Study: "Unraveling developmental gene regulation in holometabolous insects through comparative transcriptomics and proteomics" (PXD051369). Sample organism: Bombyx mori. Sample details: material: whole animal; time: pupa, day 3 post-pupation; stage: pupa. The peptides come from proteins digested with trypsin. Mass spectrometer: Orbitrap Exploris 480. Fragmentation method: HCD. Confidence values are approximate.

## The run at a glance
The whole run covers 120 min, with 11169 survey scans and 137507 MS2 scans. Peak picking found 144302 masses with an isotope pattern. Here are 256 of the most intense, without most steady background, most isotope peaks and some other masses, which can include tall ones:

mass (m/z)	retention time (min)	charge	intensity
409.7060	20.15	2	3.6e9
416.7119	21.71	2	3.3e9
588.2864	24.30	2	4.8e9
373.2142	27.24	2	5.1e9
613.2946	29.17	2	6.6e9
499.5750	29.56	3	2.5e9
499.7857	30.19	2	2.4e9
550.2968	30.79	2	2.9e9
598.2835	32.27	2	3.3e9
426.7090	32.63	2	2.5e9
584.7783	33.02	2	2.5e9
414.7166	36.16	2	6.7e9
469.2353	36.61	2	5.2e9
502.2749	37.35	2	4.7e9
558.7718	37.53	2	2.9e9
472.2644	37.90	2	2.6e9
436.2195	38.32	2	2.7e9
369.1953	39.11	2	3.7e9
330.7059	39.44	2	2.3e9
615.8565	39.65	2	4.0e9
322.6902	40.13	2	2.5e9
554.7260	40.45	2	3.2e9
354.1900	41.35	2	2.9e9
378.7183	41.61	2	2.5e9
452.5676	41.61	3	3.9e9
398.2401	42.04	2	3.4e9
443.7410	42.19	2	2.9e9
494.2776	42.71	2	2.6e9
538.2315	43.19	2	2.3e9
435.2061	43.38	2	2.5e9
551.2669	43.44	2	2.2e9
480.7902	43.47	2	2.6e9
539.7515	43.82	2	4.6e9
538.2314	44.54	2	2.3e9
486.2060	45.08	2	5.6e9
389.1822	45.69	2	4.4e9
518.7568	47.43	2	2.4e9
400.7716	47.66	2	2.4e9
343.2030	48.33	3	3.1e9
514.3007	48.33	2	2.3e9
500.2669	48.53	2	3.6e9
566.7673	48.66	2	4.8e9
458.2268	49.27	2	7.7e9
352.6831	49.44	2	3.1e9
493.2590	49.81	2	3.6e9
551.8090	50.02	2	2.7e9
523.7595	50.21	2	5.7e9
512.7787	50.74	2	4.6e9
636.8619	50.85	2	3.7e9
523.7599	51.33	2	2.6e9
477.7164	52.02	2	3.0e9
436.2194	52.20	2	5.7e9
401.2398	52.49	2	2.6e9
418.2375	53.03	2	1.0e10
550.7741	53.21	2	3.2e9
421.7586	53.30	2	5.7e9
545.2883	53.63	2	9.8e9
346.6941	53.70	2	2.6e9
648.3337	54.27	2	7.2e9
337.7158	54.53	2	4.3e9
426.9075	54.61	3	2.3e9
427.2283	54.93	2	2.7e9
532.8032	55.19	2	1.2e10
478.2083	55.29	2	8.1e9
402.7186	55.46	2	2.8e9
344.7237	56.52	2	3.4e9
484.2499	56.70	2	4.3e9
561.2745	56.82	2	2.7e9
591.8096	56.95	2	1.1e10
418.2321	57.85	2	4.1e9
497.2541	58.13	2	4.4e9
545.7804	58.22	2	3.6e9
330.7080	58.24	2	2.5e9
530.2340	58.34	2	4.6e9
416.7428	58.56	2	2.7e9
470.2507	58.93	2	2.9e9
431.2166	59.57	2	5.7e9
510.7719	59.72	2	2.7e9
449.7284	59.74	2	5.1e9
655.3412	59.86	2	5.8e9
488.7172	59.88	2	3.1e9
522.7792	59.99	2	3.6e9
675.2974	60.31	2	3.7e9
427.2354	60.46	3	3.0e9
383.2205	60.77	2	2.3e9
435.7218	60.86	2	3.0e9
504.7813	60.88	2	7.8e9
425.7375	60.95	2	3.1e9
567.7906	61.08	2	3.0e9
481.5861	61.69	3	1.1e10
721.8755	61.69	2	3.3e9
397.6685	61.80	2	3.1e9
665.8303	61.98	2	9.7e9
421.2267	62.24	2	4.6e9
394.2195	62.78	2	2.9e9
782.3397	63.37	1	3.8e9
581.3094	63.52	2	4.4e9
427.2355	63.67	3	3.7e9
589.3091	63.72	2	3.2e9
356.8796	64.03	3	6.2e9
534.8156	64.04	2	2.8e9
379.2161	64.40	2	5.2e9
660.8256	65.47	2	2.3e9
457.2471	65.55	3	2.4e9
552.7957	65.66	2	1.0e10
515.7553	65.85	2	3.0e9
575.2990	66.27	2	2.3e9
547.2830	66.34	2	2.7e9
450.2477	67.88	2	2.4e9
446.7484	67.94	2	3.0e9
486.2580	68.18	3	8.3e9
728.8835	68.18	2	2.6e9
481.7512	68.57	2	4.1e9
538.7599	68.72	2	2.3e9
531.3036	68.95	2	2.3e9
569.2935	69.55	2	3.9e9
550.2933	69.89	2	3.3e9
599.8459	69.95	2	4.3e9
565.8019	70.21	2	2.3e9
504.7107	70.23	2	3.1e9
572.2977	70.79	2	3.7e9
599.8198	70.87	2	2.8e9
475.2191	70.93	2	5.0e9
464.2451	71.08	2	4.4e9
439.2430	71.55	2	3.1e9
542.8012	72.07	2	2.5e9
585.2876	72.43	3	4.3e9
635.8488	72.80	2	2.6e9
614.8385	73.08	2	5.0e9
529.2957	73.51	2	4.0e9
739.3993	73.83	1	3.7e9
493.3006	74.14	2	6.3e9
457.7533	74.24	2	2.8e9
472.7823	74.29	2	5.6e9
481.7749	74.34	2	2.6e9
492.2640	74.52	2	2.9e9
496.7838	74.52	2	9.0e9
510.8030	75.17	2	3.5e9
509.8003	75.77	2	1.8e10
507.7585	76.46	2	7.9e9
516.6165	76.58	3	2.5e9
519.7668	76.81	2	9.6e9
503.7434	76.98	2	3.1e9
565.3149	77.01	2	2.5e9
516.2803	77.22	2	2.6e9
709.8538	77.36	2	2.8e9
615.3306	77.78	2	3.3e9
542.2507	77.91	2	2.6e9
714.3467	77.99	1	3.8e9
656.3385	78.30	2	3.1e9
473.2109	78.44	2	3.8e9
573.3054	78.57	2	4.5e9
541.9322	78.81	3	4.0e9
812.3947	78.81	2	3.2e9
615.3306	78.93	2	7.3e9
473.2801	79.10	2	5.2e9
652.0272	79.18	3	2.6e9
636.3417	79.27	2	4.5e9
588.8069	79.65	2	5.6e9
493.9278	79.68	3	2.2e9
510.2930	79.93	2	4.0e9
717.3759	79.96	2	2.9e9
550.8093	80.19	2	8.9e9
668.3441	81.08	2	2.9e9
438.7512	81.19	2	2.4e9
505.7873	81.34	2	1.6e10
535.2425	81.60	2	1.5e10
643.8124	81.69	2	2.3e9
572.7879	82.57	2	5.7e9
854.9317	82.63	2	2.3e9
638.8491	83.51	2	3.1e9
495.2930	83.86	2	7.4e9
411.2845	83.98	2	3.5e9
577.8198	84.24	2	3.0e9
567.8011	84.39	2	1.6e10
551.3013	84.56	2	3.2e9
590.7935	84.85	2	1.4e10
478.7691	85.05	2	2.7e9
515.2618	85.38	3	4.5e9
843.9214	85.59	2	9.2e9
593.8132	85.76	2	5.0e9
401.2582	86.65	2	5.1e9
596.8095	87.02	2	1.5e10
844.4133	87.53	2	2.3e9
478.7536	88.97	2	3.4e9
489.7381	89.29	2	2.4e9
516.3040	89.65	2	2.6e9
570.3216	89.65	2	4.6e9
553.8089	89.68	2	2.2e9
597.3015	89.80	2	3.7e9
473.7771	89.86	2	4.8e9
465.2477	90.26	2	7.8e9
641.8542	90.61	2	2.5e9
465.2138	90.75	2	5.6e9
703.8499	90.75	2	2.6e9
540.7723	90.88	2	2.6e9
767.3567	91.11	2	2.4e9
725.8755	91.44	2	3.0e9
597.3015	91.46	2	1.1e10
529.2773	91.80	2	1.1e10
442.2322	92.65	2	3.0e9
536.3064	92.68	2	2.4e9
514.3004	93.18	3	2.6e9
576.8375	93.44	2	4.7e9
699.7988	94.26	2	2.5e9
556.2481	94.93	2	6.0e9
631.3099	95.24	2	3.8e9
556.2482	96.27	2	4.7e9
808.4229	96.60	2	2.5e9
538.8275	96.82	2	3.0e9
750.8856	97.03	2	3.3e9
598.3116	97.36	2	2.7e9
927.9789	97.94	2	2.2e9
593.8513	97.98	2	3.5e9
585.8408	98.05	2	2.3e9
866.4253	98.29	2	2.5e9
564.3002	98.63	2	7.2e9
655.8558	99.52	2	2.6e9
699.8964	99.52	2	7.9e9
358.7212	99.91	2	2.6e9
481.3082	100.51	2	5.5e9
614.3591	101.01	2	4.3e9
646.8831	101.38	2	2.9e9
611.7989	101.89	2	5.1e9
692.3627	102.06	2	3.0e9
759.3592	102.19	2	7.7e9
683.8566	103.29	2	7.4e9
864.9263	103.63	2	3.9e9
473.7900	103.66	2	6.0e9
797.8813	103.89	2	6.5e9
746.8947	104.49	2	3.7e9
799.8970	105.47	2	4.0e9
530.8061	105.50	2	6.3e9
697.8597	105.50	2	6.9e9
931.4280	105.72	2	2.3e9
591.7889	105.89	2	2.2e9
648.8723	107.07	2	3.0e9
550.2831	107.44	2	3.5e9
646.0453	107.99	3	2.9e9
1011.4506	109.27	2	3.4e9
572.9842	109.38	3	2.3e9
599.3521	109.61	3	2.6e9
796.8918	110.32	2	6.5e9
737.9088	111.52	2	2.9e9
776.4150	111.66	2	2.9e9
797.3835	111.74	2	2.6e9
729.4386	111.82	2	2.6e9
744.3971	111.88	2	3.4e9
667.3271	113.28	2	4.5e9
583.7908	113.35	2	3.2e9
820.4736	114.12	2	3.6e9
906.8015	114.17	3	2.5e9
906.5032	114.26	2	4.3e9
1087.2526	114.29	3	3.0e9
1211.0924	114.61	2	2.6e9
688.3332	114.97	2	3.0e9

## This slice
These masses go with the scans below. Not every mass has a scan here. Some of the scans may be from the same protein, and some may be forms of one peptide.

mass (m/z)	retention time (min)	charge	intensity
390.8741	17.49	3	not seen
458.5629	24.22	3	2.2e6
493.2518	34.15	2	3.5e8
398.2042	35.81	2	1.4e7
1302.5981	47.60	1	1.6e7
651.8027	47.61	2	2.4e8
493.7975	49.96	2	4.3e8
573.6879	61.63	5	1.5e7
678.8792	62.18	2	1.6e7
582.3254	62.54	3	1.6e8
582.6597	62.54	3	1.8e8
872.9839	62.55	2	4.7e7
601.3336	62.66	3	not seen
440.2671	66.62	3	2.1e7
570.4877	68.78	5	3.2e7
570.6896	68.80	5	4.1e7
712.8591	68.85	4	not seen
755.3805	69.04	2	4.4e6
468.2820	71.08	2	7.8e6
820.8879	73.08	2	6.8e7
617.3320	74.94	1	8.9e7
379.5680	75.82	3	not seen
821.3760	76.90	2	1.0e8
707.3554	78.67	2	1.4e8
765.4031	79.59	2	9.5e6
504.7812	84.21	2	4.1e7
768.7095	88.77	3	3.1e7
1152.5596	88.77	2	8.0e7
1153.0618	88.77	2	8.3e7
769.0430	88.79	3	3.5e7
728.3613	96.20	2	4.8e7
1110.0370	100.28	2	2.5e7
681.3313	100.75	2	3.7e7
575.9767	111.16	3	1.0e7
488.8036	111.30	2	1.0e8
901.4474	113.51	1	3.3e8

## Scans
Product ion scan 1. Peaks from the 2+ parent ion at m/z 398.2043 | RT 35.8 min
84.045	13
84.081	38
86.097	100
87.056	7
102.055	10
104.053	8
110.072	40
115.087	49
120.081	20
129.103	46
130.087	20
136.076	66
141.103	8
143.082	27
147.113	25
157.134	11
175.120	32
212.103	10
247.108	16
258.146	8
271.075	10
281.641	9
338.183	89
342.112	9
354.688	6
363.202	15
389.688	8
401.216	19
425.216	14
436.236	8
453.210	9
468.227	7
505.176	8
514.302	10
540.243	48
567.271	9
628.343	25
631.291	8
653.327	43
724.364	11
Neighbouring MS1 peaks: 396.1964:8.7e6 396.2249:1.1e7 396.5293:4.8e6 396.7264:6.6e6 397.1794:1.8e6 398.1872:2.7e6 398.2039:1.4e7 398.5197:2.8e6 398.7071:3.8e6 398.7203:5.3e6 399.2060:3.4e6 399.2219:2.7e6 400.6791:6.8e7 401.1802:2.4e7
ID: AALSDYR
Est. probability: 99%
Also possible: none
Fragment ions: L/I immonium at 86.097, a2 at 115.087, Y immonium at 136.076, b2 at 143.082, y1 at 175.120, y2 at 338.183, p-NH3^2 at 389.688, y3 at 453.210, y4 at 540.243, y5 at 653.327, y6 at 724.364

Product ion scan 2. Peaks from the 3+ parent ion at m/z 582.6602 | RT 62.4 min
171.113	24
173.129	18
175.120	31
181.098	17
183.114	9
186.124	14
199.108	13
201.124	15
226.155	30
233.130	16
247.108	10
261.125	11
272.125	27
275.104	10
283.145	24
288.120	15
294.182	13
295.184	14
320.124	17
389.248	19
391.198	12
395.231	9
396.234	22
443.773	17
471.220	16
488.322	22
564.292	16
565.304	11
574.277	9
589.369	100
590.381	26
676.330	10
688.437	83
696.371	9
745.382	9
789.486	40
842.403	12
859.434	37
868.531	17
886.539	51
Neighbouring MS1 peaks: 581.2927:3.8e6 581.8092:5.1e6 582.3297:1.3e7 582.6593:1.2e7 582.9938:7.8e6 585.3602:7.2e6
ID: YPKPGTTNPTVTVTLR with an M+1 precursor
Est. probability: 99%
Also possible: none
Fragment ions: internal PT-CO at 171.113, internal TV-CO at 173.129, y1 at 175.120, internal PT-H2O at 181.098, internal TV-H2O at 183.114, y3-H2O^2 at 186.124, internal PT at 199.108, internal TV at 201.124, internal PK at 226.155, a2 at 233.130, b2 at 261.125, y3 at 389.248, y8^2 at 443.773, internal PGTTN at 471.220, y4 at 488.322, y5 at 589.369, y6 at 688.437, y7 at 789.486, b8-NH3 at 842.403, b8 at 859.434, y8-H2O at 868.531, y8 at 886.539

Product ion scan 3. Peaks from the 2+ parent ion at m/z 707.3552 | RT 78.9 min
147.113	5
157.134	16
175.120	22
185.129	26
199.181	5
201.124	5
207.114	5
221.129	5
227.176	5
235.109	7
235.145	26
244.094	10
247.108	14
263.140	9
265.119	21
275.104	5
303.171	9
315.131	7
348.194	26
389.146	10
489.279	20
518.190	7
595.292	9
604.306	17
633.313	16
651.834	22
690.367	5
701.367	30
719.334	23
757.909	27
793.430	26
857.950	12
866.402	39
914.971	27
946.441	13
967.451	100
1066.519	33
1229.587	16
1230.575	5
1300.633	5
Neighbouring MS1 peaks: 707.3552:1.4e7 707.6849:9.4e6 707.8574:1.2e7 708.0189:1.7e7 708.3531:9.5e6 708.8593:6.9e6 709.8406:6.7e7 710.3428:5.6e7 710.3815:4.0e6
ID: LAYVTFDDTNVR
Est. probability: 99%
Also possible: none
Fragment ions: a2 at 157.134, y1 at 175.120, b2 at 185.129, internal VT at 201.124, internal AY-CO at 207.114, internal AY at 235.109, internal YV-CO at 235.145, internal YV at 263.140, b3 at 348.194, y4 at 489.279, y5 at 604.306, y6 at 719.334, y7 at 866.402, y8 at 967.451, y9 at 1066.519, y10 at 1229.587

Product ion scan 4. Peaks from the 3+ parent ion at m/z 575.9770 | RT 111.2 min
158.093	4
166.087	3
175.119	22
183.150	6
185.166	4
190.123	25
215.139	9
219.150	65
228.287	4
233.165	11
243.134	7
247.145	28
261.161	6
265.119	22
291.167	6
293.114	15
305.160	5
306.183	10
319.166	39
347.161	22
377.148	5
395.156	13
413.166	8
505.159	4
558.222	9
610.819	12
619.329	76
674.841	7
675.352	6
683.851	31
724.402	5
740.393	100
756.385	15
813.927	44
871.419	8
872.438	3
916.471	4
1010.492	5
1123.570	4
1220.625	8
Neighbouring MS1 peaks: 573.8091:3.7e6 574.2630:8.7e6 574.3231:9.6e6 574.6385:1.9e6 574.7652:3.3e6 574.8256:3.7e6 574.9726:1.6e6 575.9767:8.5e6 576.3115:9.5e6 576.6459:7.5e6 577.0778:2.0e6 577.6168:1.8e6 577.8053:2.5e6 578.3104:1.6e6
ID: VFLEPIRDWTFFR
Est. probability: 99%
Also possible: none
Fragment ions: y1-NH3 at 158.093, y1 at 175.119, internal LE-CO at 215.139, a2 at 219.150, internal FL-CO at 233.165, internal LE at 243.134, b2 at 247.145, internal FL at 261.161, y2-NH3 at 305.160, y9-NH3^2 at 610.819, y9^2 at 619.329, y10-H2O^2 at 674.841, y10^2 at 683.851, y11^2 at 740.393, y5 at 756.385, y12^2 at 813.927, y6 at 871.419, y7-NH3 at 1010.492, y8-NH3 at 1123.570, y9-NH3 at 1220.625

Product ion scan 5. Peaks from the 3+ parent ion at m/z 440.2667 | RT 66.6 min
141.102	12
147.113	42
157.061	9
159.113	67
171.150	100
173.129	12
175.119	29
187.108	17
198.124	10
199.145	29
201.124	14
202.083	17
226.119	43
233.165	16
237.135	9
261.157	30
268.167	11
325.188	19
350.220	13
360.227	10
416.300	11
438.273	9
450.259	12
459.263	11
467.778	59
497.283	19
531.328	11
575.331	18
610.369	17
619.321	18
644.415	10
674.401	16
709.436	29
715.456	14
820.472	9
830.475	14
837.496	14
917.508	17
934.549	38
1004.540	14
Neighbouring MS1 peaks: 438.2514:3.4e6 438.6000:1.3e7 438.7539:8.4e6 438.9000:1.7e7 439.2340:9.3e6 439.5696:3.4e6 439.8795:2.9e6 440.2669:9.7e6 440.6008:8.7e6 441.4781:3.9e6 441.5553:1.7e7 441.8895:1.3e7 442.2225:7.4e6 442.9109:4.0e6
ID: VVSVPQVIHVNK
Est. probability: 99%
Also possible: none
Fragment ions: y1 at 147.113, internal VS-CO at 159.113, a2 at 171.150, internal VS at 187.108, internal PQ-CO at 198.124, b2 at 199.145, internal PQ at 226.119, internal HV at 237.135, y2 at 261.157, b3-H2O at 268.167, internal VPQ at 325.188, internal VIH at 350.220, y3 at 360.227, internal PQVI at 438.273, y8-NH3^2 at 459.263, y8^2 at 467.778, y4 at 497.283, internal PQVIH at 575.331, y5 at 610.369, internal PQVIHV at 674.401, y7-NH3 at 820.472, y7 at 837.496, y8 at 934.549

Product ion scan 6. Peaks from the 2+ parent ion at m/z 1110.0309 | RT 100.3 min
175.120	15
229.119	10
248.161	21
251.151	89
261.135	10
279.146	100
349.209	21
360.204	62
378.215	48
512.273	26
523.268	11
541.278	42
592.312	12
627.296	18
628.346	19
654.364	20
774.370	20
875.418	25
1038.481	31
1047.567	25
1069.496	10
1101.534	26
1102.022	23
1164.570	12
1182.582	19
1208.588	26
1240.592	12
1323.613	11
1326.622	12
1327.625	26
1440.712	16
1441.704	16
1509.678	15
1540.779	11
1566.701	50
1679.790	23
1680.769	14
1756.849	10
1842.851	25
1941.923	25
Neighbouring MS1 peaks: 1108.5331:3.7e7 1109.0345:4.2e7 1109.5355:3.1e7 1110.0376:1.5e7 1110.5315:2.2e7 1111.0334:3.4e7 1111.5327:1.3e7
ID: no reliable match

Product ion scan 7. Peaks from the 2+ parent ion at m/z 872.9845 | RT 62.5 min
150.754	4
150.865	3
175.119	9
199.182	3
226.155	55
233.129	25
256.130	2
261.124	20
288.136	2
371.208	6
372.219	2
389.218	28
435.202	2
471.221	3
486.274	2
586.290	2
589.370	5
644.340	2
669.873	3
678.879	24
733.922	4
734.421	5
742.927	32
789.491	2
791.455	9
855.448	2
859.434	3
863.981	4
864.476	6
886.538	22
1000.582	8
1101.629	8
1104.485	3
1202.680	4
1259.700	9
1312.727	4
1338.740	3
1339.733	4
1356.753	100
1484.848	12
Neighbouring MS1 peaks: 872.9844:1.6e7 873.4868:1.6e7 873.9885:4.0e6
ID: YPKPGTTNPTVTVTLR
Est. probability: 99%
Also possible: none
Fragment ions: y1 at 175.119, internal PK at 226.155, a2 at 233.129, internal PGT at 256.130, b2 at 261.124, b3-H2O at 371.208, b3 at 389.218, internal PGTTN at 471.221, b4 at 486.274, y5 at 589.370, b6 at 644.340, y13-H2O^2 at 669.873, y13^2 at 678.879, y14-H2O^2 at 733.922, y14-NH3^2 at 734.421, y14^2 at 742.927, y7 at 789.491, y15^2 at 791.455, b8 at 859.434, p-H2O^2 at 863.981, p-NH3^2 at 864.476, y8 at 886.538, y9 at 1000.582, y10 at 1101.629, y11 at 1202.680, y12 at 1259.700, y13-H2O at 1338.740, y13-NH3 at 1339.733, y13 at 1356.753, y14 at 1484.848

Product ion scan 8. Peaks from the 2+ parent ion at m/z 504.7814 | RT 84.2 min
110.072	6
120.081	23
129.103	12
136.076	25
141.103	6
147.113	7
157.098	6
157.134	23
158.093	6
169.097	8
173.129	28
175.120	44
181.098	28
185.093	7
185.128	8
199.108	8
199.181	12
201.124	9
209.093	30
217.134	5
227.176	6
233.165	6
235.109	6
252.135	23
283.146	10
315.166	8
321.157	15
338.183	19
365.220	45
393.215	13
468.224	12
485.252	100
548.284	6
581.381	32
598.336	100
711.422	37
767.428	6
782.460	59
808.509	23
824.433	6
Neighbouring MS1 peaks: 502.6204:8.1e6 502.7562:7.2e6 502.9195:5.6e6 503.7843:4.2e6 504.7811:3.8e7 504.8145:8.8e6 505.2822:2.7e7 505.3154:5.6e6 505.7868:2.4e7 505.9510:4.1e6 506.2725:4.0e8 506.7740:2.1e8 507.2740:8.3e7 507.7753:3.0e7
ID: EPALIFYR
Est. probability: 99%
Also possible: none
Fragment ions: F immonium at 120.081, Y immonium at 136.076, internal PA-CO at 141.103, internal AL-CO at 157.134, y1-NH3 at 158.093, internal PA at 169.097, y1 at 175.120, internal AL at 185.128, a2 at 199.108, internal LI-CO at 199.181, b2-H2O at 209.093, internal LI at 227.176, y2-NH3 at 321.157, y2 at 338.183, b4-H2O at 393.215, y3-NH3 at 468.224, y3 at 485.252, y4 at 598.336, y5 at 711.422, y6 at 782.460

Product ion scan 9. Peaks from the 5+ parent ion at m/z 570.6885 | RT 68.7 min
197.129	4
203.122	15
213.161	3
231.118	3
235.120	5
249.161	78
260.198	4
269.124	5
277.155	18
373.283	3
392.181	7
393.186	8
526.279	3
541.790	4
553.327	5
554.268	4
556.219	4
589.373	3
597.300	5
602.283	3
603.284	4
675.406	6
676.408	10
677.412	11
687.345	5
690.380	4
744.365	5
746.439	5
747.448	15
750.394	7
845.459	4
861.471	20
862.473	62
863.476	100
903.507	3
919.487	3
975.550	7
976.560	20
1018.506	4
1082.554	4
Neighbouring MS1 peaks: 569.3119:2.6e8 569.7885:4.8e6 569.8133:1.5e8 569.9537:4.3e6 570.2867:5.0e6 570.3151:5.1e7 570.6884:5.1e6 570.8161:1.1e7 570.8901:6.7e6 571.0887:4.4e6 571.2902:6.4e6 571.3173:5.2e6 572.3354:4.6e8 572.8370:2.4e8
ID: VMPVPHYGVPGNINYQYTQHHQIR with an M+1 precursor
Est. probability: 85%
Also possible: none
Fragment ions: a2 at 203.122, b2 at 231.118, y8^2 at 541.790, y4 at 553.327, y9-NH3^2 at 597.300, y10^2 at 687.345, y5 at 690.380, y11^2 at 744.365, y7 at 919.487, y8 at 1082.554

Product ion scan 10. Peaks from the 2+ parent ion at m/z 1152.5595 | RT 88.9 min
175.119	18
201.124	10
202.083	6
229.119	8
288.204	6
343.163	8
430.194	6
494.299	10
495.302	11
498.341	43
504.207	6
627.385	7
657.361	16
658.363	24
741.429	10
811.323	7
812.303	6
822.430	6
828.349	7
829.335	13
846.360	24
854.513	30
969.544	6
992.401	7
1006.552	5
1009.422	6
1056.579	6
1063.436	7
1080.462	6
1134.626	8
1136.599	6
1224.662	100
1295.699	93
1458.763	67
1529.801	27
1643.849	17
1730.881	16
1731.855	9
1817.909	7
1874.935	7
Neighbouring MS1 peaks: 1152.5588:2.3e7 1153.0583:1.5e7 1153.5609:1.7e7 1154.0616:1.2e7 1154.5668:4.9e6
ID: DLNSGSSNAYAAPSDLNEPILR
Est. probability: 99%
Also possible: none
Fragment ions: y1 at 175.119, a2 at 201.124, internal NS at 202.083, b2 at 229.119, y2 at 288.204, b3 at 343.163, b4 at 430.194, y4 at 498.341, y5 at 627.385, y6 at 741.429, y15^2 at 822.430, b9-H2O at 828.349, b9-NH3 at 829.335, b9 at 846.360, y7 at 854.513, y8 at 969.544, b10-NH3 at 992.401, b10 at 1009.422, y9 at 1056.579, b11-NH3 at 1063.436, b11 at 1080.462, y10-NH3 at 1136.599, y11 at 1224.662, y12 at 1295.699, y13 at 1458.763, y14 at 1529.801, y15 at 1643.849, y16 at 1730.881, y17 at 1817.909, y18 at 1874.935

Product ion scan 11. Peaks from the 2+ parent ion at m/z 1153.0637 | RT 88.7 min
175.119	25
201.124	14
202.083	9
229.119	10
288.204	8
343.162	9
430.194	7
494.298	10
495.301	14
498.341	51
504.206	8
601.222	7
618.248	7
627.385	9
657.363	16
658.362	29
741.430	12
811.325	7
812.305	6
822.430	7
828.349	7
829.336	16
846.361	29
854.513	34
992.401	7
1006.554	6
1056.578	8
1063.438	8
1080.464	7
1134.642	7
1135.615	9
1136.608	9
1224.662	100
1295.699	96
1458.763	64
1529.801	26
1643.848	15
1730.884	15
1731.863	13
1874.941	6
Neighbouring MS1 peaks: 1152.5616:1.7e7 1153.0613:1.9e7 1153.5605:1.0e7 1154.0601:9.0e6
ID: DLNSGSSNAYAAPSDLNEPILR with an M+1 precursor
Est. probability: 99%
Also possible: none
Fragment ions: y1 at 175.119, a2 at 201.124, internal NS at 202.083, b2 at 229.119, y2 at 288.204, b3 at 343.162, b4 at 430.194, y4 at 498.341, y5 at 627.385, y6 at 741.430, y15^2 at 822.430, b9-H2O at 828.349, b9-NH3 at 829.336, b9 at 846.361, y7 at 854.513, b10-NH3 at 992.401, y9 at 1056.578, b11-NH3 at 1063.438, b11 at 1080.464, y10-H2O at 1135.615, y10-NH3 at 1136.608, y11 at 1224.662, y12 at 1295.699, y13 at 1458.763, y14 at 1529.801, y15 at 1643.848, y16 at 1730.884, y18 at 1874.941

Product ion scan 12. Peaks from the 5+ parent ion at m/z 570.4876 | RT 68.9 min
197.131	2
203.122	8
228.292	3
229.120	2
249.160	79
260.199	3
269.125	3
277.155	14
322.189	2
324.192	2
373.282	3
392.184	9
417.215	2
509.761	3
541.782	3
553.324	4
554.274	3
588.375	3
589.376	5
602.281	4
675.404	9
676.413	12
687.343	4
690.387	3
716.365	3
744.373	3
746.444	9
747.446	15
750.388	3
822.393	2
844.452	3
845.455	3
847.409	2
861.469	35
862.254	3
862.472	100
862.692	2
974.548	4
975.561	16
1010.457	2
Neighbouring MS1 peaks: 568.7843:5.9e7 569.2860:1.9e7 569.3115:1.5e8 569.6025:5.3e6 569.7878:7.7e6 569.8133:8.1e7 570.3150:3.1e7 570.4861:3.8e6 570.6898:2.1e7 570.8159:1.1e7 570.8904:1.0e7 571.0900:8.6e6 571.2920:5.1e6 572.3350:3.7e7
ID: VMPVPHYGVPGNINYQYTQHHQIR
Est. probability: 60%
Also possible: none
Fragment ions: a2 at 203.122, y8^2 at 541.782, y4 at 553.324, y10^2 at 687.343, y5 at 690.387, y11^2 at 744.373

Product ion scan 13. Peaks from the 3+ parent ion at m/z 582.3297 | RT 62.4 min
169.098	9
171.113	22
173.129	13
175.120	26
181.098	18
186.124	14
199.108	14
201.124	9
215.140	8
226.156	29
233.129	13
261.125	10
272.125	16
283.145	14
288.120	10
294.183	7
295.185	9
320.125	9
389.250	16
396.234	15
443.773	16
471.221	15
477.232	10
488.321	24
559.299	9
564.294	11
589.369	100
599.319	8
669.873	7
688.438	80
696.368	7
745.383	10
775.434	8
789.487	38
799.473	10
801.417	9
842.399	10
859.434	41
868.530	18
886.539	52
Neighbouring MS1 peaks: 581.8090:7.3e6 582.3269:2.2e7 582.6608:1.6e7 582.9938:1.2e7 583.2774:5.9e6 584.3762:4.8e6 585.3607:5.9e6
The same neutral mass as scan 7, at another charge and at about the same time. Shared peaks include that scan's b2, b8, y1, y5, y7 and y8.
ID: YPKPGTTNPTVTVTLR
Est. probability: 90%
Also possible: none
Fragment ions: internal PT-CO at 171.113, internal TV-CO at 173.129, y1 at 175.120, internal PT-H2O at 181.098, y3-H2O^2 at 186.124, internal PT at 199.108, internal TV at 201.124, internal TL at 215.140, internal PK at 226.156, a2 at 233.129, b2 at 261.125, y5^2 at 295.185, y3 at 389.250, y8^2 at 443.773, internal PGTTN at 471.221, y4 at 488.321, y5 at 589.369, y13-H2O^2 at 669.873, y6 at 688.438, b7 at 745.383, y7 at 789.487, b8 at 859.434, y8-H2O at 868.530, y8 at 886.539

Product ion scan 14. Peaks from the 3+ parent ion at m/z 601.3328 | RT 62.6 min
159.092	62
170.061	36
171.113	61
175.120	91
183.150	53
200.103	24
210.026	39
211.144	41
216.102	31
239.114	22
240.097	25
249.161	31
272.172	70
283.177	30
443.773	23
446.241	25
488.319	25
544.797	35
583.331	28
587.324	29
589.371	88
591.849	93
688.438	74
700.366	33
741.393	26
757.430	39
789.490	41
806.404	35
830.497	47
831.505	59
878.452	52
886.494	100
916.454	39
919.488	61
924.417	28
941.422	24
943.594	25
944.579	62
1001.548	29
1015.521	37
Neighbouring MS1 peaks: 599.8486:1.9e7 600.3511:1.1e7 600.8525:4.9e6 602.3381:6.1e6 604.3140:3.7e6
ID: YPK(cam)PGTTNPTVTVTLR
Est. probability: 20%
Also possible: (cam)-YPKPGTTNPTVTVTLR 15%
Fragment ions under the best match: y1 at 175.120, y8^2 at 443.773, b3 at 446.241, y4 at 488.319, y5 at 589.371, y6 at 688.438, y7 at 789.490, b8 at 916.454

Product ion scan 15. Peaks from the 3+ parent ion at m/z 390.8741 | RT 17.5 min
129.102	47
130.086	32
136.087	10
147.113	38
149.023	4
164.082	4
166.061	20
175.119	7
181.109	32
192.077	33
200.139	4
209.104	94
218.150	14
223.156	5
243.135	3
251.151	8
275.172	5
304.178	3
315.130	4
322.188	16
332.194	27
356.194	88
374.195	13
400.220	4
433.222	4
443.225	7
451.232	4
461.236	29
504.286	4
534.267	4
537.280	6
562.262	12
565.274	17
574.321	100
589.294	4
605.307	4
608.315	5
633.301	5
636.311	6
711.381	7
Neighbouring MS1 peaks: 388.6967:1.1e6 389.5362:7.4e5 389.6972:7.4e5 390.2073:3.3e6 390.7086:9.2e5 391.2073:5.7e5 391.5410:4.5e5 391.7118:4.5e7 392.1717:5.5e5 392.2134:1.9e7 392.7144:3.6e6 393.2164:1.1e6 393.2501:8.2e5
ID: unknown

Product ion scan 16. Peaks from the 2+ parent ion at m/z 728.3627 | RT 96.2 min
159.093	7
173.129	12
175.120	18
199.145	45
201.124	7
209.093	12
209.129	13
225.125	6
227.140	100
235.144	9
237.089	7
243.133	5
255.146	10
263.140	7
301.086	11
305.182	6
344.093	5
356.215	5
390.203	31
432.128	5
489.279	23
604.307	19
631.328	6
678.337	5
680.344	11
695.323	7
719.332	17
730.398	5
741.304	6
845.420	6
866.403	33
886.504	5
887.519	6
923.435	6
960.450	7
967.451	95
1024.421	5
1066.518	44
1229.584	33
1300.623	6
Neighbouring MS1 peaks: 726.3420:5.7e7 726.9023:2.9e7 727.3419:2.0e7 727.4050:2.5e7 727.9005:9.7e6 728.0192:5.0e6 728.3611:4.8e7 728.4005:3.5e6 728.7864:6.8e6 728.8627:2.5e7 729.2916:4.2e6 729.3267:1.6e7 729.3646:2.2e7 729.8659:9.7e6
Relative to scan 3, the neutral mass is about 42.02 Da heavier. Recurring here: that scan's y1, y5, y6, y7, y9 and y10. Shifted by that mass: that scan's b2 to 227.140, b3 to 390.203.
ID: (ac)-LAYVTFDDTNVR
Est. probability: 85%
Also possible: none
Fragment ions: internal VT-CO at 173.129, y1 at 175.120, a2 at 199.145, internal VT at 201.124, b2-H2O at 209.129, b2 at 227.140, internal YV-CO at 235.144, internal YV at 263.140, b3 at 390.203, y5 at 604.307, y6 at 719.332, y7 at 866.403, b8 at 967.451, y9 at 1066.518, y10 at 1229.584, y11 at 1300.623

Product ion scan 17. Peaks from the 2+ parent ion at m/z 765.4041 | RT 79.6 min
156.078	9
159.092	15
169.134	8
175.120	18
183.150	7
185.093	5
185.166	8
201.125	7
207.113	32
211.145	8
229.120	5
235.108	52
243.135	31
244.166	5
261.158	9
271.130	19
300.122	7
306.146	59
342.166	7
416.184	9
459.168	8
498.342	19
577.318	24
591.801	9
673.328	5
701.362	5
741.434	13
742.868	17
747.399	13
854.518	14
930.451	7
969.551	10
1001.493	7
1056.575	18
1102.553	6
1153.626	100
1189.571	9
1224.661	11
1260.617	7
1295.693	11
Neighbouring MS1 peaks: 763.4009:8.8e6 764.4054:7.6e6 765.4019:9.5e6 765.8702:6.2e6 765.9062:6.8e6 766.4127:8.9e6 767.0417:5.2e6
Relative to scan 10, the neutral mass is about 774.31 Da lighter. Recurring here: scan 10's y1, y4, y6, y7, y8, y9, y11 and y12. Moved by the same mass: that scan's b10 to 235.108 (b2 here), b11 to 306.146 (b3 here).
ID: AYAAPSDLNEPILR
Est. probability: 99%
Also possible: none
Fragment ions: y1 at 175.120, internal PI-CO at 183.150, internal PS at 185.093, internal DL-CO at 201.125, a2 at 207.113, internal PI at 211.145, internal DL at 229.120, b2 at 235.108, internal PSD at 300.122, b3 at 306.146, y4 at 498.342, y10^2 at 577.318, y6 at 741.434, y7 at 854.518, y8 at 969.551, y9 at 1056.575, y10 at 1153.626, y11 at 1224.661, y12 at 1295.693

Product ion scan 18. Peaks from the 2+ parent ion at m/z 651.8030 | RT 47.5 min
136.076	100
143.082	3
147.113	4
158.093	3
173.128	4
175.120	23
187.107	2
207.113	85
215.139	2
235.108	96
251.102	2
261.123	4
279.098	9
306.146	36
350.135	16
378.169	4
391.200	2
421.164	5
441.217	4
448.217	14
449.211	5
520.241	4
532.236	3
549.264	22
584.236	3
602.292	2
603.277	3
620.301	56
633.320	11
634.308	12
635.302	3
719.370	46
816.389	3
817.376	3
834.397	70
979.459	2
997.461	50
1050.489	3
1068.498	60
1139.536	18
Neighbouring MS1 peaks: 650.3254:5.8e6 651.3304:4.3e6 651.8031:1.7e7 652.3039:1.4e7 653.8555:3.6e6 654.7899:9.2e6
ID: YAAYDVATGSER
Est. probability: 99%
Also possible: none
Fragment ions: Y immonium at 136.076, internal AA at 143.082, y1-NH3 at 158.093, y1 at 175.120, a2 at 207.113, b2 at 235.108, internal YD-CO at 251.102, internal YD at 279.098, b3 at 306.146, internal AYD at 350.135, internal YDV at 378.169, y4 at 448.217, y5-NH3 at 532.236, y5 at 549.264, b5 at 584.236, y6-H2O at 602.292, y6-NH3 at 603.277, y6 at 620.301, y7 at 719.370, y8-H2O at 816.389, y8-NH3 at 817.376, y8 at 834.397, y9-H2O at 979.459, y9 at 997.461, y10-H2O at 1050.489, y10 at 1068.498, y11 at 1139.536

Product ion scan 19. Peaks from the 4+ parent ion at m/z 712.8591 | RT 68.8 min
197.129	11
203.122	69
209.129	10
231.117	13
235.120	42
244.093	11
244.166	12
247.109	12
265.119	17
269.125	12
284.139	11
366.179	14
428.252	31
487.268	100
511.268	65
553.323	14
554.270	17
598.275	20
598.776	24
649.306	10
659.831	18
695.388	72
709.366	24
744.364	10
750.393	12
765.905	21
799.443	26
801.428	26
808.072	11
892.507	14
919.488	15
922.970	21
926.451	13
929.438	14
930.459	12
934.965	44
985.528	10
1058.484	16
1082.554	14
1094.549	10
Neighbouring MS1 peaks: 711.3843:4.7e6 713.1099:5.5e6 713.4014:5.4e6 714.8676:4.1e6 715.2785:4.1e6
ID: VMPVPHYGVPGNINYQYTQHHQIR
Est. probability: 90%
Also possible: none
Fragment ions: a2 at 203.122, b2 at 231.117, internal PGN at 269.125, y4 at 553.323, y11^2 at 744.364, y20^3 at 808.072, y7 at 919.488, y15-NH3^2 at 926.451, y15^2 at 934.965, y8 at 1082.554, y18^2 at 1094.549

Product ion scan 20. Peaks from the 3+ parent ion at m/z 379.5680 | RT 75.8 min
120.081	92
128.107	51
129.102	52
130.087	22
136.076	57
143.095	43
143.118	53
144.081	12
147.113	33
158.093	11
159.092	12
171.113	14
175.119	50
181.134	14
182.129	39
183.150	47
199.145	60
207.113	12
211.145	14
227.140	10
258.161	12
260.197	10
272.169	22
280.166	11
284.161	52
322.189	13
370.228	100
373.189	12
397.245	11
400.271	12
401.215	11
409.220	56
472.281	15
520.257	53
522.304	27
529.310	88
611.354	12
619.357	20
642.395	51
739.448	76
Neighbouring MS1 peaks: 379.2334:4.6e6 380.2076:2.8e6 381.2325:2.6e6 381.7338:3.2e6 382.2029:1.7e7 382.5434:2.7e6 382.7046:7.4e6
ID: no reliable match

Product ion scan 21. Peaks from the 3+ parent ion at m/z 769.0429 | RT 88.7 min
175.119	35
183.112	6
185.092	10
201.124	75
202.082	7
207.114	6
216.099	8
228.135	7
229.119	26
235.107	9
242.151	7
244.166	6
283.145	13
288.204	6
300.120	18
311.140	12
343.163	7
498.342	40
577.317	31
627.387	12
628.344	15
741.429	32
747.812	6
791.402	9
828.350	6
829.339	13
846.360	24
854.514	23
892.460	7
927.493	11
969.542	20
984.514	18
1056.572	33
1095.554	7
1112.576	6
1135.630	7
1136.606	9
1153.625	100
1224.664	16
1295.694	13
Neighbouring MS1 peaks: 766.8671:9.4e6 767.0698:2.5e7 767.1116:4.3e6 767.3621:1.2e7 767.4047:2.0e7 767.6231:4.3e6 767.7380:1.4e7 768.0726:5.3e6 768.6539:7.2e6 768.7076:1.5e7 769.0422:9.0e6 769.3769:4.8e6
ID: DLNSGSSNAYAAPSDLNEPILR with an M+1 precursor
Est. probability: 99%
Also possible: none
Fragment ions: y1 at 175.119, internal PS at 185.092, a2 at 201.124, internal NS at 202.082, internal AY-CO at 207.114, internal LN at 228.135, b2 at 229.119, internal AY at 235.107, y2 at 288.204, internal PSD at 300.120, b3 at 343.163, y4 at 498.342, y10^2 at 577.317, y5 at 627.387, y6 at 741.429, b9-H2O at 828.350, b9-NH3 at 829.339, b9 at 846.360, y7 at 854.514, y8 at 969.542, y9 at 1056.572, y10-NH3 at 1136.606, y10 at 1153.625, y11 at 1224.664, y12 at 1295.694

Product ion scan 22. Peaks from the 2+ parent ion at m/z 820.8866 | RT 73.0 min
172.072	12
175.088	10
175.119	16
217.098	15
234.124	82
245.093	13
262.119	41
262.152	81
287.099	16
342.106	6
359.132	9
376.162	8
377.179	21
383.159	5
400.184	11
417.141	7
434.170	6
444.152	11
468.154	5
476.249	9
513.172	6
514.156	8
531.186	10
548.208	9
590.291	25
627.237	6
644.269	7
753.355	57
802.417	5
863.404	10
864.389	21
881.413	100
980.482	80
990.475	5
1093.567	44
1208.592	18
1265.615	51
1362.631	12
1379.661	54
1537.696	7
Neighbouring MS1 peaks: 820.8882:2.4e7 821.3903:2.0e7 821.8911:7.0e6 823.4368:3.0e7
ID: NFNGDLVQYNVDSR
Est. probability: 99%
Also possible: none
Fragment ions: internal NG at 172.072, y1 at 175.119, a2 at 234.124, b2-NH3 at 245.093, b2 at 262.119, y2 at 262.152, internal NGD at 287.099, b3-NH3 at 359.132, b3 at 376.162, y3 at 377.179, internal NGDL at 400.184, internal FNGD at 434.170, y4 at 476.249, b5-NH3 at 531.186, b5 at 548.208, y5 at 590.291, b6-NH3 at 644.269, y6 at 753.355, y7-H2O at 863.404, y7-NH3 at 864.389, y7 at 881.413, y8 at 980.482, y9 at 1093.567, y10 at 1208.592, y11 at 1265.615, y12-NH3 at 1362.631, y12 at 1379.661

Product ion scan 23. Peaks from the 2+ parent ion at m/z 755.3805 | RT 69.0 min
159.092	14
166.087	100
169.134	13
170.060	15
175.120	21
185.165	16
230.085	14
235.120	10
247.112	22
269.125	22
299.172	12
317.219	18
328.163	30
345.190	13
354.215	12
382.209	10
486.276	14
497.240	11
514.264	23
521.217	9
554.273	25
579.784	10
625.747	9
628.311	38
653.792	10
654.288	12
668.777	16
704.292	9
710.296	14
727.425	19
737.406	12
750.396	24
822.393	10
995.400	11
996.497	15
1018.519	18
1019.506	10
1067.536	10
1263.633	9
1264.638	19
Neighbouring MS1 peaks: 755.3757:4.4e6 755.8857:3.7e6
ID: VM(ox)PVPHYGVPGNIN
Est. probability: 70%
Also possible: none
Fragment ions: b2 at 247.112, y5-NH3 at 497.240, y5 at 514.264, b7-H2O at 822.393, b9 at 996.497, y10 at 1067.536, y12 at 1263.633, b12 at 1264.638

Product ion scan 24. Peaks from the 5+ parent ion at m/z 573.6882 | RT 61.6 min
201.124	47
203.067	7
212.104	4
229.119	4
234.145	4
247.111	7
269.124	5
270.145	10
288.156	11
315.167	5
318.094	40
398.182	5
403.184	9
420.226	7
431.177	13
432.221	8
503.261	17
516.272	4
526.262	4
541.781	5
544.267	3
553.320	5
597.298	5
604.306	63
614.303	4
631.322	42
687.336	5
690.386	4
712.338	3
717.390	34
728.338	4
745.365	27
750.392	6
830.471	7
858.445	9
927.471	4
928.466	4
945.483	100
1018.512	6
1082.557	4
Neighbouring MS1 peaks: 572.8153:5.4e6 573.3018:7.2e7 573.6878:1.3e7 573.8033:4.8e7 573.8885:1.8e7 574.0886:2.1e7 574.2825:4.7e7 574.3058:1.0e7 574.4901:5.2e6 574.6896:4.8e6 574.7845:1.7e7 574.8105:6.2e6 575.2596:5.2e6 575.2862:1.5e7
Relative to scan 19, this peptide measures about 16.00 Da heavier. Shared peaks include scan 19's y4 and y8. Moved by the same mass: scan 19's b2 to 247.111.
ID: VM(ox)PVPHYGVPGNINYQYTQHHQIR
Est. probability: 60%
Also possible: none
Fragment ions: b2 at 247.111, y8^2 at 541.781, y4 at 553.320, y9-NH3^2 at 597.298, y10^2 at 687.336, y5 at 690.386, y8 at 1082.557
Likely interfering peptide: SDDLLTAAADR (2+, m/z 574.28): b2 at 203.067, b3 at 318.094, b4 at 431.177, y4 at 432.221, y5 at 503.261, b5 at 544.267, y6 at 604.306, y7 at 717.390, y8 at 830.471

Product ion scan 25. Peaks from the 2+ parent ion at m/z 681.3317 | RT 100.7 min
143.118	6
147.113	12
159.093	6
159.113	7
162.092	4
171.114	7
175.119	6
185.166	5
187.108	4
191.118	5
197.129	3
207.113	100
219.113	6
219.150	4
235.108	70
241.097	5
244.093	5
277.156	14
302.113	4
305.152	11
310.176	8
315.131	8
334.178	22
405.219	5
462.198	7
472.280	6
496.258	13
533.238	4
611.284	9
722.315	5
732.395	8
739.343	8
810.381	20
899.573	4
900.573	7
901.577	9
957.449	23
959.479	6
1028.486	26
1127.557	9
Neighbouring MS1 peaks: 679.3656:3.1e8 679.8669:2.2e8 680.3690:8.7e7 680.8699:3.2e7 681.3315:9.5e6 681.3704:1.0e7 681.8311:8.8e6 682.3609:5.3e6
ID: SFVAFAQDWYK
Est. probability: 99%
Also possible: none
Fragment ions: internal VA-CO at 143.118, y1 at 147.113, W immonium at 159.093, internal VA at 171.114, internal AF-CO at 191.118, a2 at 207.113, internal AF at 219.113, b2 at 235.108, internal QD at 244.093, internal DW at 302.113, y2 at 310.176, internal AQD at 315.131, b3 at 334.178, b4 at 405.219, internal FAQD at 462.198, y3 at 496.258, y4 at 611.284, y5-NH3 at 722.315, y5 at 739.343, y6 at 810.381, y7 at 957.449, y8 at 1028.486, y9 at 1127.557

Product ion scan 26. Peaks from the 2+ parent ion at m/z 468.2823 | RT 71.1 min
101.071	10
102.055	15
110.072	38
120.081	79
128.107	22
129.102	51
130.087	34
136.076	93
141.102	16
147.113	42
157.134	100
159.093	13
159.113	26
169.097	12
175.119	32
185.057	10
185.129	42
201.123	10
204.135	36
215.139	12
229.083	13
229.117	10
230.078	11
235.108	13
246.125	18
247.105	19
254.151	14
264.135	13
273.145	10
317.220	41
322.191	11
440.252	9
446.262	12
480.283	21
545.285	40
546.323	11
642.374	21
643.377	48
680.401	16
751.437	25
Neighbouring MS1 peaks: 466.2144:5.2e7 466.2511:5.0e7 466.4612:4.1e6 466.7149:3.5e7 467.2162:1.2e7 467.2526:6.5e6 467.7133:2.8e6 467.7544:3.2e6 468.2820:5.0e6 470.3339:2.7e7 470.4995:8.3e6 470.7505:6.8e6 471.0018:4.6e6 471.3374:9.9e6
ID: unassigned

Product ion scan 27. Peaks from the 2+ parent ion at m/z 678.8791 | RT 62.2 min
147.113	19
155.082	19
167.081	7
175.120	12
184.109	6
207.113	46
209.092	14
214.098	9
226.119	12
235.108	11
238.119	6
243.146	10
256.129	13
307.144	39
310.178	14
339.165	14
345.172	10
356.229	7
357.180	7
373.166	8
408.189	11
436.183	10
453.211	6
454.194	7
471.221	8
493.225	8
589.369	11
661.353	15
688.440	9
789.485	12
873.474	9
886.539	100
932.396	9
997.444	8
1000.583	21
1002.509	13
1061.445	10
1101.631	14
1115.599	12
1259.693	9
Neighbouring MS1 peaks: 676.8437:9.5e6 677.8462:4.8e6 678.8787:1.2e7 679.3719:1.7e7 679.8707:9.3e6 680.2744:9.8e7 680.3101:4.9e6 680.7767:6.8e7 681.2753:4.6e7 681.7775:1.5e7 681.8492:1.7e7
Relative to scan 7, this peptide measures about 388.21 Da lighter. The peaks in common include that scan's y1, y5, y7, y8, y9, y10 and y12. Shifted by that mass: scan 7's b6 to 256.129 (b3 here), b8 to 471.221 (b5 here).
ID: PGTTNPTVTVTLR
Est. probability: 99%
Also possible: none
Fragment ions: b2 at 155.082, y1 at 175.120, b3-H2O at 238.119, b3 at 256.129, b4-H2O at 339.165, b4 at 357.180, b5-H2O at 453.211, b5-NH3 at 454.194, b5 at 471.221, y5 at 589.369, y6 at 688.440, y7 at 789.485, y8 at 886.539, y9 at 1000.583, y10 at 1101.631, y12 at 1259.693

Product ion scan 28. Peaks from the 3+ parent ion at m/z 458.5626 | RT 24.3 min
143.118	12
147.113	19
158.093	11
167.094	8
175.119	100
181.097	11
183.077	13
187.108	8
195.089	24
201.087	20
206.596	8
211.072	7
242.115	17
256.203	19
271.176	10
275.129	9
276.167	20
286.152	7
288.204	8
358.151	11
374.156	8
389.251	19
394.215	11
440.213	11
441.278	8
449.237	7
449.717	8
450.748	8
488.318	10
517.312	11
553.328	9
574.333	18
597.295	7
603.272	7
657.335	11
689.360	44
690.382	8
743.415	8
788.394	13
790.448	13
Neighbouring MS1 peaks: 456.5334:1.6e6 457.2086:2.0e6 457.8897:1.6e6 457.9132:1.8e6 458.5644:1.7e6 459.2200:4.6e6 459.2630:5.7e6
ID: YQYTQHHQIR
Est. probability: 65%
Also possible: none
Fragment ions: y1-NH3 at 158.093, y1 at 175.119, y2-NH3 at 271.176, y2 at 288.204, y4 at 553.328, y9-NH3^2 at 597.295, y5 at 690.382

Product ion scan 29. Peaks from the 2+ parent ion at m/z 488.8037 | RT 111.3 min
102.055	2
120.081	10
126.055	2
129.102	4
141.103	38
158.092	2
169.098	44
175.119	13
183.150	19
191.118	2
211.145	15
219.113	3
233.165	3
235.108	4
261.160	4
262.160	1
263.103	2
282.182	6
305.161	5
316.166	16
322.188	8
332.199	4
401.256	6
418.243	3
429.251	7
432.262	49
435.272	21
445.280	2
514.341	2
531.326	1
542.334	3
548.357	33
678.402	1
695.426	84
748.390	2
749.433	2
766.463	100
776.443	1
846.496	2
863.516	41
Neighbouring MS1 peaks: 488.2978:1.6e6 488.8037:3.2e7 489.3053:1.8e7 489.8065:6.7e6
ID: LPAFLLFR
Est. probability: 99%
Also possible: none
Fragment ions: F immonium at 120.081, internal PA-CO at 141.103, y1-NH3 at 158.092, internal PA at 169.098, y1 at 175.119, a2 at 183.150, internal AF-CO at 191.118, b2 at 211.145, internal AF at 219.113, internal FL-CO at 233.165, internal FL at 261.160, b3 at 282.182, y2-NH3 at 305.161, internal PAF at 316.166, y2 at 322.188, internal AFL at 332.199, a4 at 401.256, y3-NH3 at 418.243, b4 at 429.251, y7^2 at 432.262, y3 at 435.272, internal AFLL at 445.280, a5 at 514.341, y4-NH3 at 531.326, b5 at 542.334, y4 at 548.357, y5-NH3 at 678.402, y5 at 695.426, y6-NH3 at 749.433, y6 at 766.463, y7-NH3 at 846.496, y7 at 863.516

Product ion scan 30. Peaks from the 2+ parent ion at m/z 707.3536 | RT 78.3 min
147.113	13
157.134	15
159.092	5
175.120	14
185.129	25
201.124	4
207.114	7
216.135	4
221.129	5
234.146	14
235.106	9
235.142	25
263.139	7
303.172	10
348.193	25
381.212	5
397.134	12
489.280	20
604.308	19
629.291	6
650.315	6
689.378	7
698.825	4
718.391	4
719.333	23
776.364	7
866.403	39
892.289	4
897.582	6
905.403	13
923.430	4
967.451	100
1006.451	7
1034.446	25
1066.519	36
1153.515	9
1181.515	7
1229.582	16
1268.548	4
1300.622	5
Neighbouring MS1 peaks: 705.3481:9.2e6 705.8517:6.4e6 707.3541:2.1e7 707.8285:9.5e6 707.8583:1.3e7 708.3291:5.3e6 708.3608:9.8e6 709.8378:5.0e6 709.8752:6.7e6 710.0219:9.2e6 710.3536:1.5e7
The same precursor as scan 3. Recurring here: that scan's y1, y4, y5, y6, y7, y8, y9 and y10.
ID: LAYVTFDDTNVR
Est. probability: 99%
Also possible: none
Fragment ions: a2 at 157.134, y1 at 175.120, b2 at 185.129, internal VT at 201.124, internal AY-CO at 207.114, internal AY at 235.106, internal YV at 263.139, b3 at 348.193, y4 at 489.280, y5 at 604.308, y6 at 719.333, y7 at 866.403, y8 at 967.451, y9 at 1066.519, y10 at 1229.582, y11 at 1300.622
Likely interfering peptide: DRDELFEEFSK (2+, m/z 707.83): y1 at 147.113, y2 at 234.146, y3 at 381.212, b5 at 629.291, b6 at 776.364, b7 at 905.403, b8 at 1034.446, b9 at 1181.515, b10 at 1268.548

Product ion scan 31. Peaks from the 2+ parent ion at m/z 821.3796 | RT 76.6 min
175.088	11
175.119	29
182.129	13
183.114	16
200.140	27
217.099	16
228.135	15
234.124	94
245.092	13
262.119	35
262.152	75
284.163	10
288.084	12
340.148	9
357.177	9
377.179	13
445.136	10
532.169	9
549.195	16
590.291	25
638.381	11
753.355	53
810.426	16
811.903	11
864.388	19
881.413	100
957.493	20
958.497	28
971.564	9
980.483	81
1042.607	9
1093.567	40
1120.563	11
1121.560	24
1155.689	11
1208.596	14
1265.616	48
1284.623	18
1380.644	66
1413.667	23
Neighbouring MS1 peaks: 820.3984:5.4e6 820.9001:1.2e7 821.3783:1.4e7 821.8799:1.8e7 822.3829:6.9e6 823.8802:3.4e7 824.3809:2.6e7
Compared with scan 22, the neutral mass is about 0.99 Da heavier. The peaks in common include scan 22's y3, y5, y6, y7, y8, y9, y10 and y11. Shifted by that mass: that scan's b5 to 549.195, y12 to 1380.644.
ID: NFN(deam)GDLVQYNVDSR
Est. probability: 99%
Also possible: none
Fragment ions: y1 at 175.119, internal VQ-CO at 200.140, internal VQ at 228.135, a2 at 234.124, b2-NH3 at 245.092, b2 at 262.119, y2 at 262.152, internal N(deam)GD at 288.084, y3 at 377.179, b5-NH3 at 532.169, b5 at 549.195, y5 at 590.291, y6 at 753.355, y7-NH3 at 864.388, y7 at 881.413, y8 at 980.483, y9 at 1093.567, y10 at 1208.596, y11 at 1265.616, y12 at 1380.644

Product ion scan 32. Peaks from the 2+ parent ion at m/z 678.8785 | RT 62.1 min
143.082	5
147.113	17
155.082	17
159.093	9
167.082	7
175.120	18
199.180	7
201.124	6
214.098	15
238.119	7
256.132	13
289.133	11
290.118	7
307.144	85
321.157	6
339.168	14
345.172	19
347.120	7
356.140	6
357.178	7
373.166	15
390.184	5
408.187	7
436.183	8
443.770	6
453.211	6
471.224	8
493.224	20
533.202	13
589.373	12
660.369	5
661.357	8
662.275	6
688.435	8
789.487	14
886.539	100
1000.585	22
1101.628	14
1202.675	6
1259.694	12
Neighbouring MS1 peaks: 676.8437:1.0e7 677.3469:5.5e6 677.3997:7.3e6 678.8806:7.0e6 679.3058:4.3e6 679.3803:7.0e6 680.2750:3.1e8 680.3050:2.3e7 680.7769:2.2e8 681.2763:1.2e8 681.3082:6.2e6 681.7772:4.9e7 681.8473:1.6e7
Same precursor as scan 27 and at about the same time. The peaks in common include that scan's y1, y5, y6, y7, y8, y9, y10 and y12.
ID: PGTTNPTVTVTLR
Est. probability: 99%
Also possible: none
Fragment ions: b2 at 155.082, y1 at 175.120, internal TV at 201.124, b3-H2O at 238.119, b3 at 256.132, b4-H2O at 339.168, b4 at 357.178, y8^2 at 443.770, b5-H2O at 453.211, b5 at 471.224, y5 at 589.373, y6 at 688.435, y7 at 789.487, y8 at 886.539, y9 at 1000.585, y10 at 1101.628, y11 at 1202.675, y12 at 1259.694

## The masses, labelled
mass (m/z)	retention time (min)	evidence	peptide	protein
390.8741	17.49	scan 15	no label	-
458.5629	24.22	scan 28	YQYTQHHQIR (uncertain)	Venom dipeptidyl peptidase 4 (A0A8R2M0T7), if the peptide is right
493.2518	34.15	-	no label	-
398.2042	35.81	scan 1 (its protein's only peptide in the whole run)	AALSDYR	Iron-sulfur cluster assembly enzyme ISCU (A0A8R1WKX3) (rests on one peptide)
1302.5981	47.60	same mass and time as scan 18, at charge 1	YAAYDVATGSER	Venom dipeptidyl peptidase 4 (A0A8R2M0T7)
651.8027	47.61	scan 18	YAAYDVATGSER	Venom dipeptidyl peptidase 4 (A0A8R2M0T7)
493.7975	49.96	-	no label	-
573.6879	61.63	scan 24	VM(ox)PVPHYGVPGNINYQYTQHHQIR (uncertain)	Venom dipeptidyl peptidase 4 (A0A8R2M0T7), if the peptide is right
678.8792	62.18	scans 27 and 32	PGTTNPTVTVTLR	Venom dipeptidyl peptidase 4 (A0A8R2M0T7)
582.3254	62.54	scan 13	YPKPGTTNPTVTVTLR	Venom dipeptidyl peptidase 4 (A0A8R2M0T7)
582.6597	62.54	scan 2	YPKPGTTNPTVTVTLR with an M+1 precursor	Venom dipeptidyl peptidase 4 (A0A8R2M0T7)
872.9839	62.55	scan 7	YPKPGTTNPTVTVTLR	Venom dipeptidyl peptidase 4 (A0A8R2M0T7)
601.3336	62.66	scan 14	YPK(cam)PGTTNPTVTVTLR (only a guess)	Venom dipeptidyl peptidase 4 (A0A8R2M0T7), if the peptide is right
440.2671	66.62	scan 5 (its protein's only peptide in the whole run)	VVSVPQVIHVNK	GCP1 (rests on one peptide)
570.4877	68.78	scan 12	VMPVPHYGVPGNINYQYTQHHQIR (uncertain)	Venom dipeptidyl peptidase 4 (A0A8R2M0T7), if the peptide is right
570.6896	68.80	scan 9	VMPVPHYGVPGNINYQYTQHHQIR with an M+1 precursor	Venom dipeptidyl peptidase 4 (A0A8R2M0T7)
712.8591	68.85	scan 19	VMPVPHYGVPGNINYQYTQHHQIR	Venom dipeptidyl peptidase 4 (A0A8R2M0T7)
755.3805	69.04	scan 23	VM(ox)PVPHYGVPGNIN (uncertain)	Venom dipeptidyl peptidase 4 (A0A8R2M0T7), if the peptide is right
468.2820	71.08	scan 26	no label	-
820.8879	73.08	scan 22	NFNGDLVQYNVDSR	Venom dipeptidyl peptidase 4 (A0A8R2M0T7)
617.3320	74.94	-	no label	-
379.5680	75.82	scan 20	no label	-
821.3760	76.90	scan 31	NFN(deam)GDLVQYNVDSR	Venom dipeptidyl peptidase 4 (A0A8R2M0T7)
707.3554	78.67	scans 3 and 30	LAYVTFDDTNVR	Venom dipeptidyl peptidase 4 (A0A8R2M0T7)
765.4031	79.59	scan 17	AYAAPSDLNEPILR	Venom dipeptidyl peptidase 4 (A0A8R2M0T7)
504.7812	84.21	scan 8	EPALIFYR	RNase H type-1 domain-containing protein (A0A8R2QTS7)
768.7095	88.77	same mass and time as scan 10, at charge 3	DLNSGSSNAYAAPSDLNEPILR	Venom dipeptidyl peptidase 4 (A0A8R2M0T7)
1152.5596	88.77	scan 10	DLNSGSSNAYAAPSDLNEPILR	Venom dipeptidyl peptidase 4 (A0A8R2M0T7)
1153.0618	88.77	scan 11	DLNSGSSNAYAAPSDLNEPILR with an M+1 precursor	Venom dipeptidyl peptidase 4 (A0A8R2M0T7)
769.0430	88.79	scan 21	DLNSGSSNAYAAPSDLNEPILR with an M+1 precursor	Venom dipeptidyl peptidase 4 (A0A8R2M0T7)
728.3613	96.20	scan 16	(ac)-LAYVTFDDTNVR	Venom dipeptidyl peptidase 4 (A0A8R2M0T7)
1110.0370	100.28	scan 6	no label	-
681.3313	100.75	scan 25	SFVAFAQDWYK	RNase H type-1 domain-containing protein (A0A8R2QTS7)
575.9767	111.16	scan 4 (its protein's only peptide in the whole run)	VFLEPIRDWTFFR	Large ribosomal subunit protein uL24m (A0A8R1WPQ3) (rests on one peptide)
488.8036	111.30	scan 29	LPAFLLFR	RNase H type-1 domain-containing protein (A0A8R2QTS7)
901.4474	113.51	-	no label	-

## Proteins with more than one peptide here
- Scans 2, 3, 7, 9, 10, 11, 13, 16, 17, 18, 19, 21, 22, 27, 30, 31 and 32: 8 peptides of Venom dipeptidyl peptidase 4 (A0A8R2M0T7). These scans cover residues 135-148, 195-206 and 291-364 of its 825 residues. Scans 12, 14, 23, 24 and 28 may belong here too.
- Scans 8, 25 and 29: 3 peptides of RNase H type-1 domain-containing protein (A0A8R2QTS7). These scans cover residues 547-554, 658-665 and 681-691 of its 771 residues.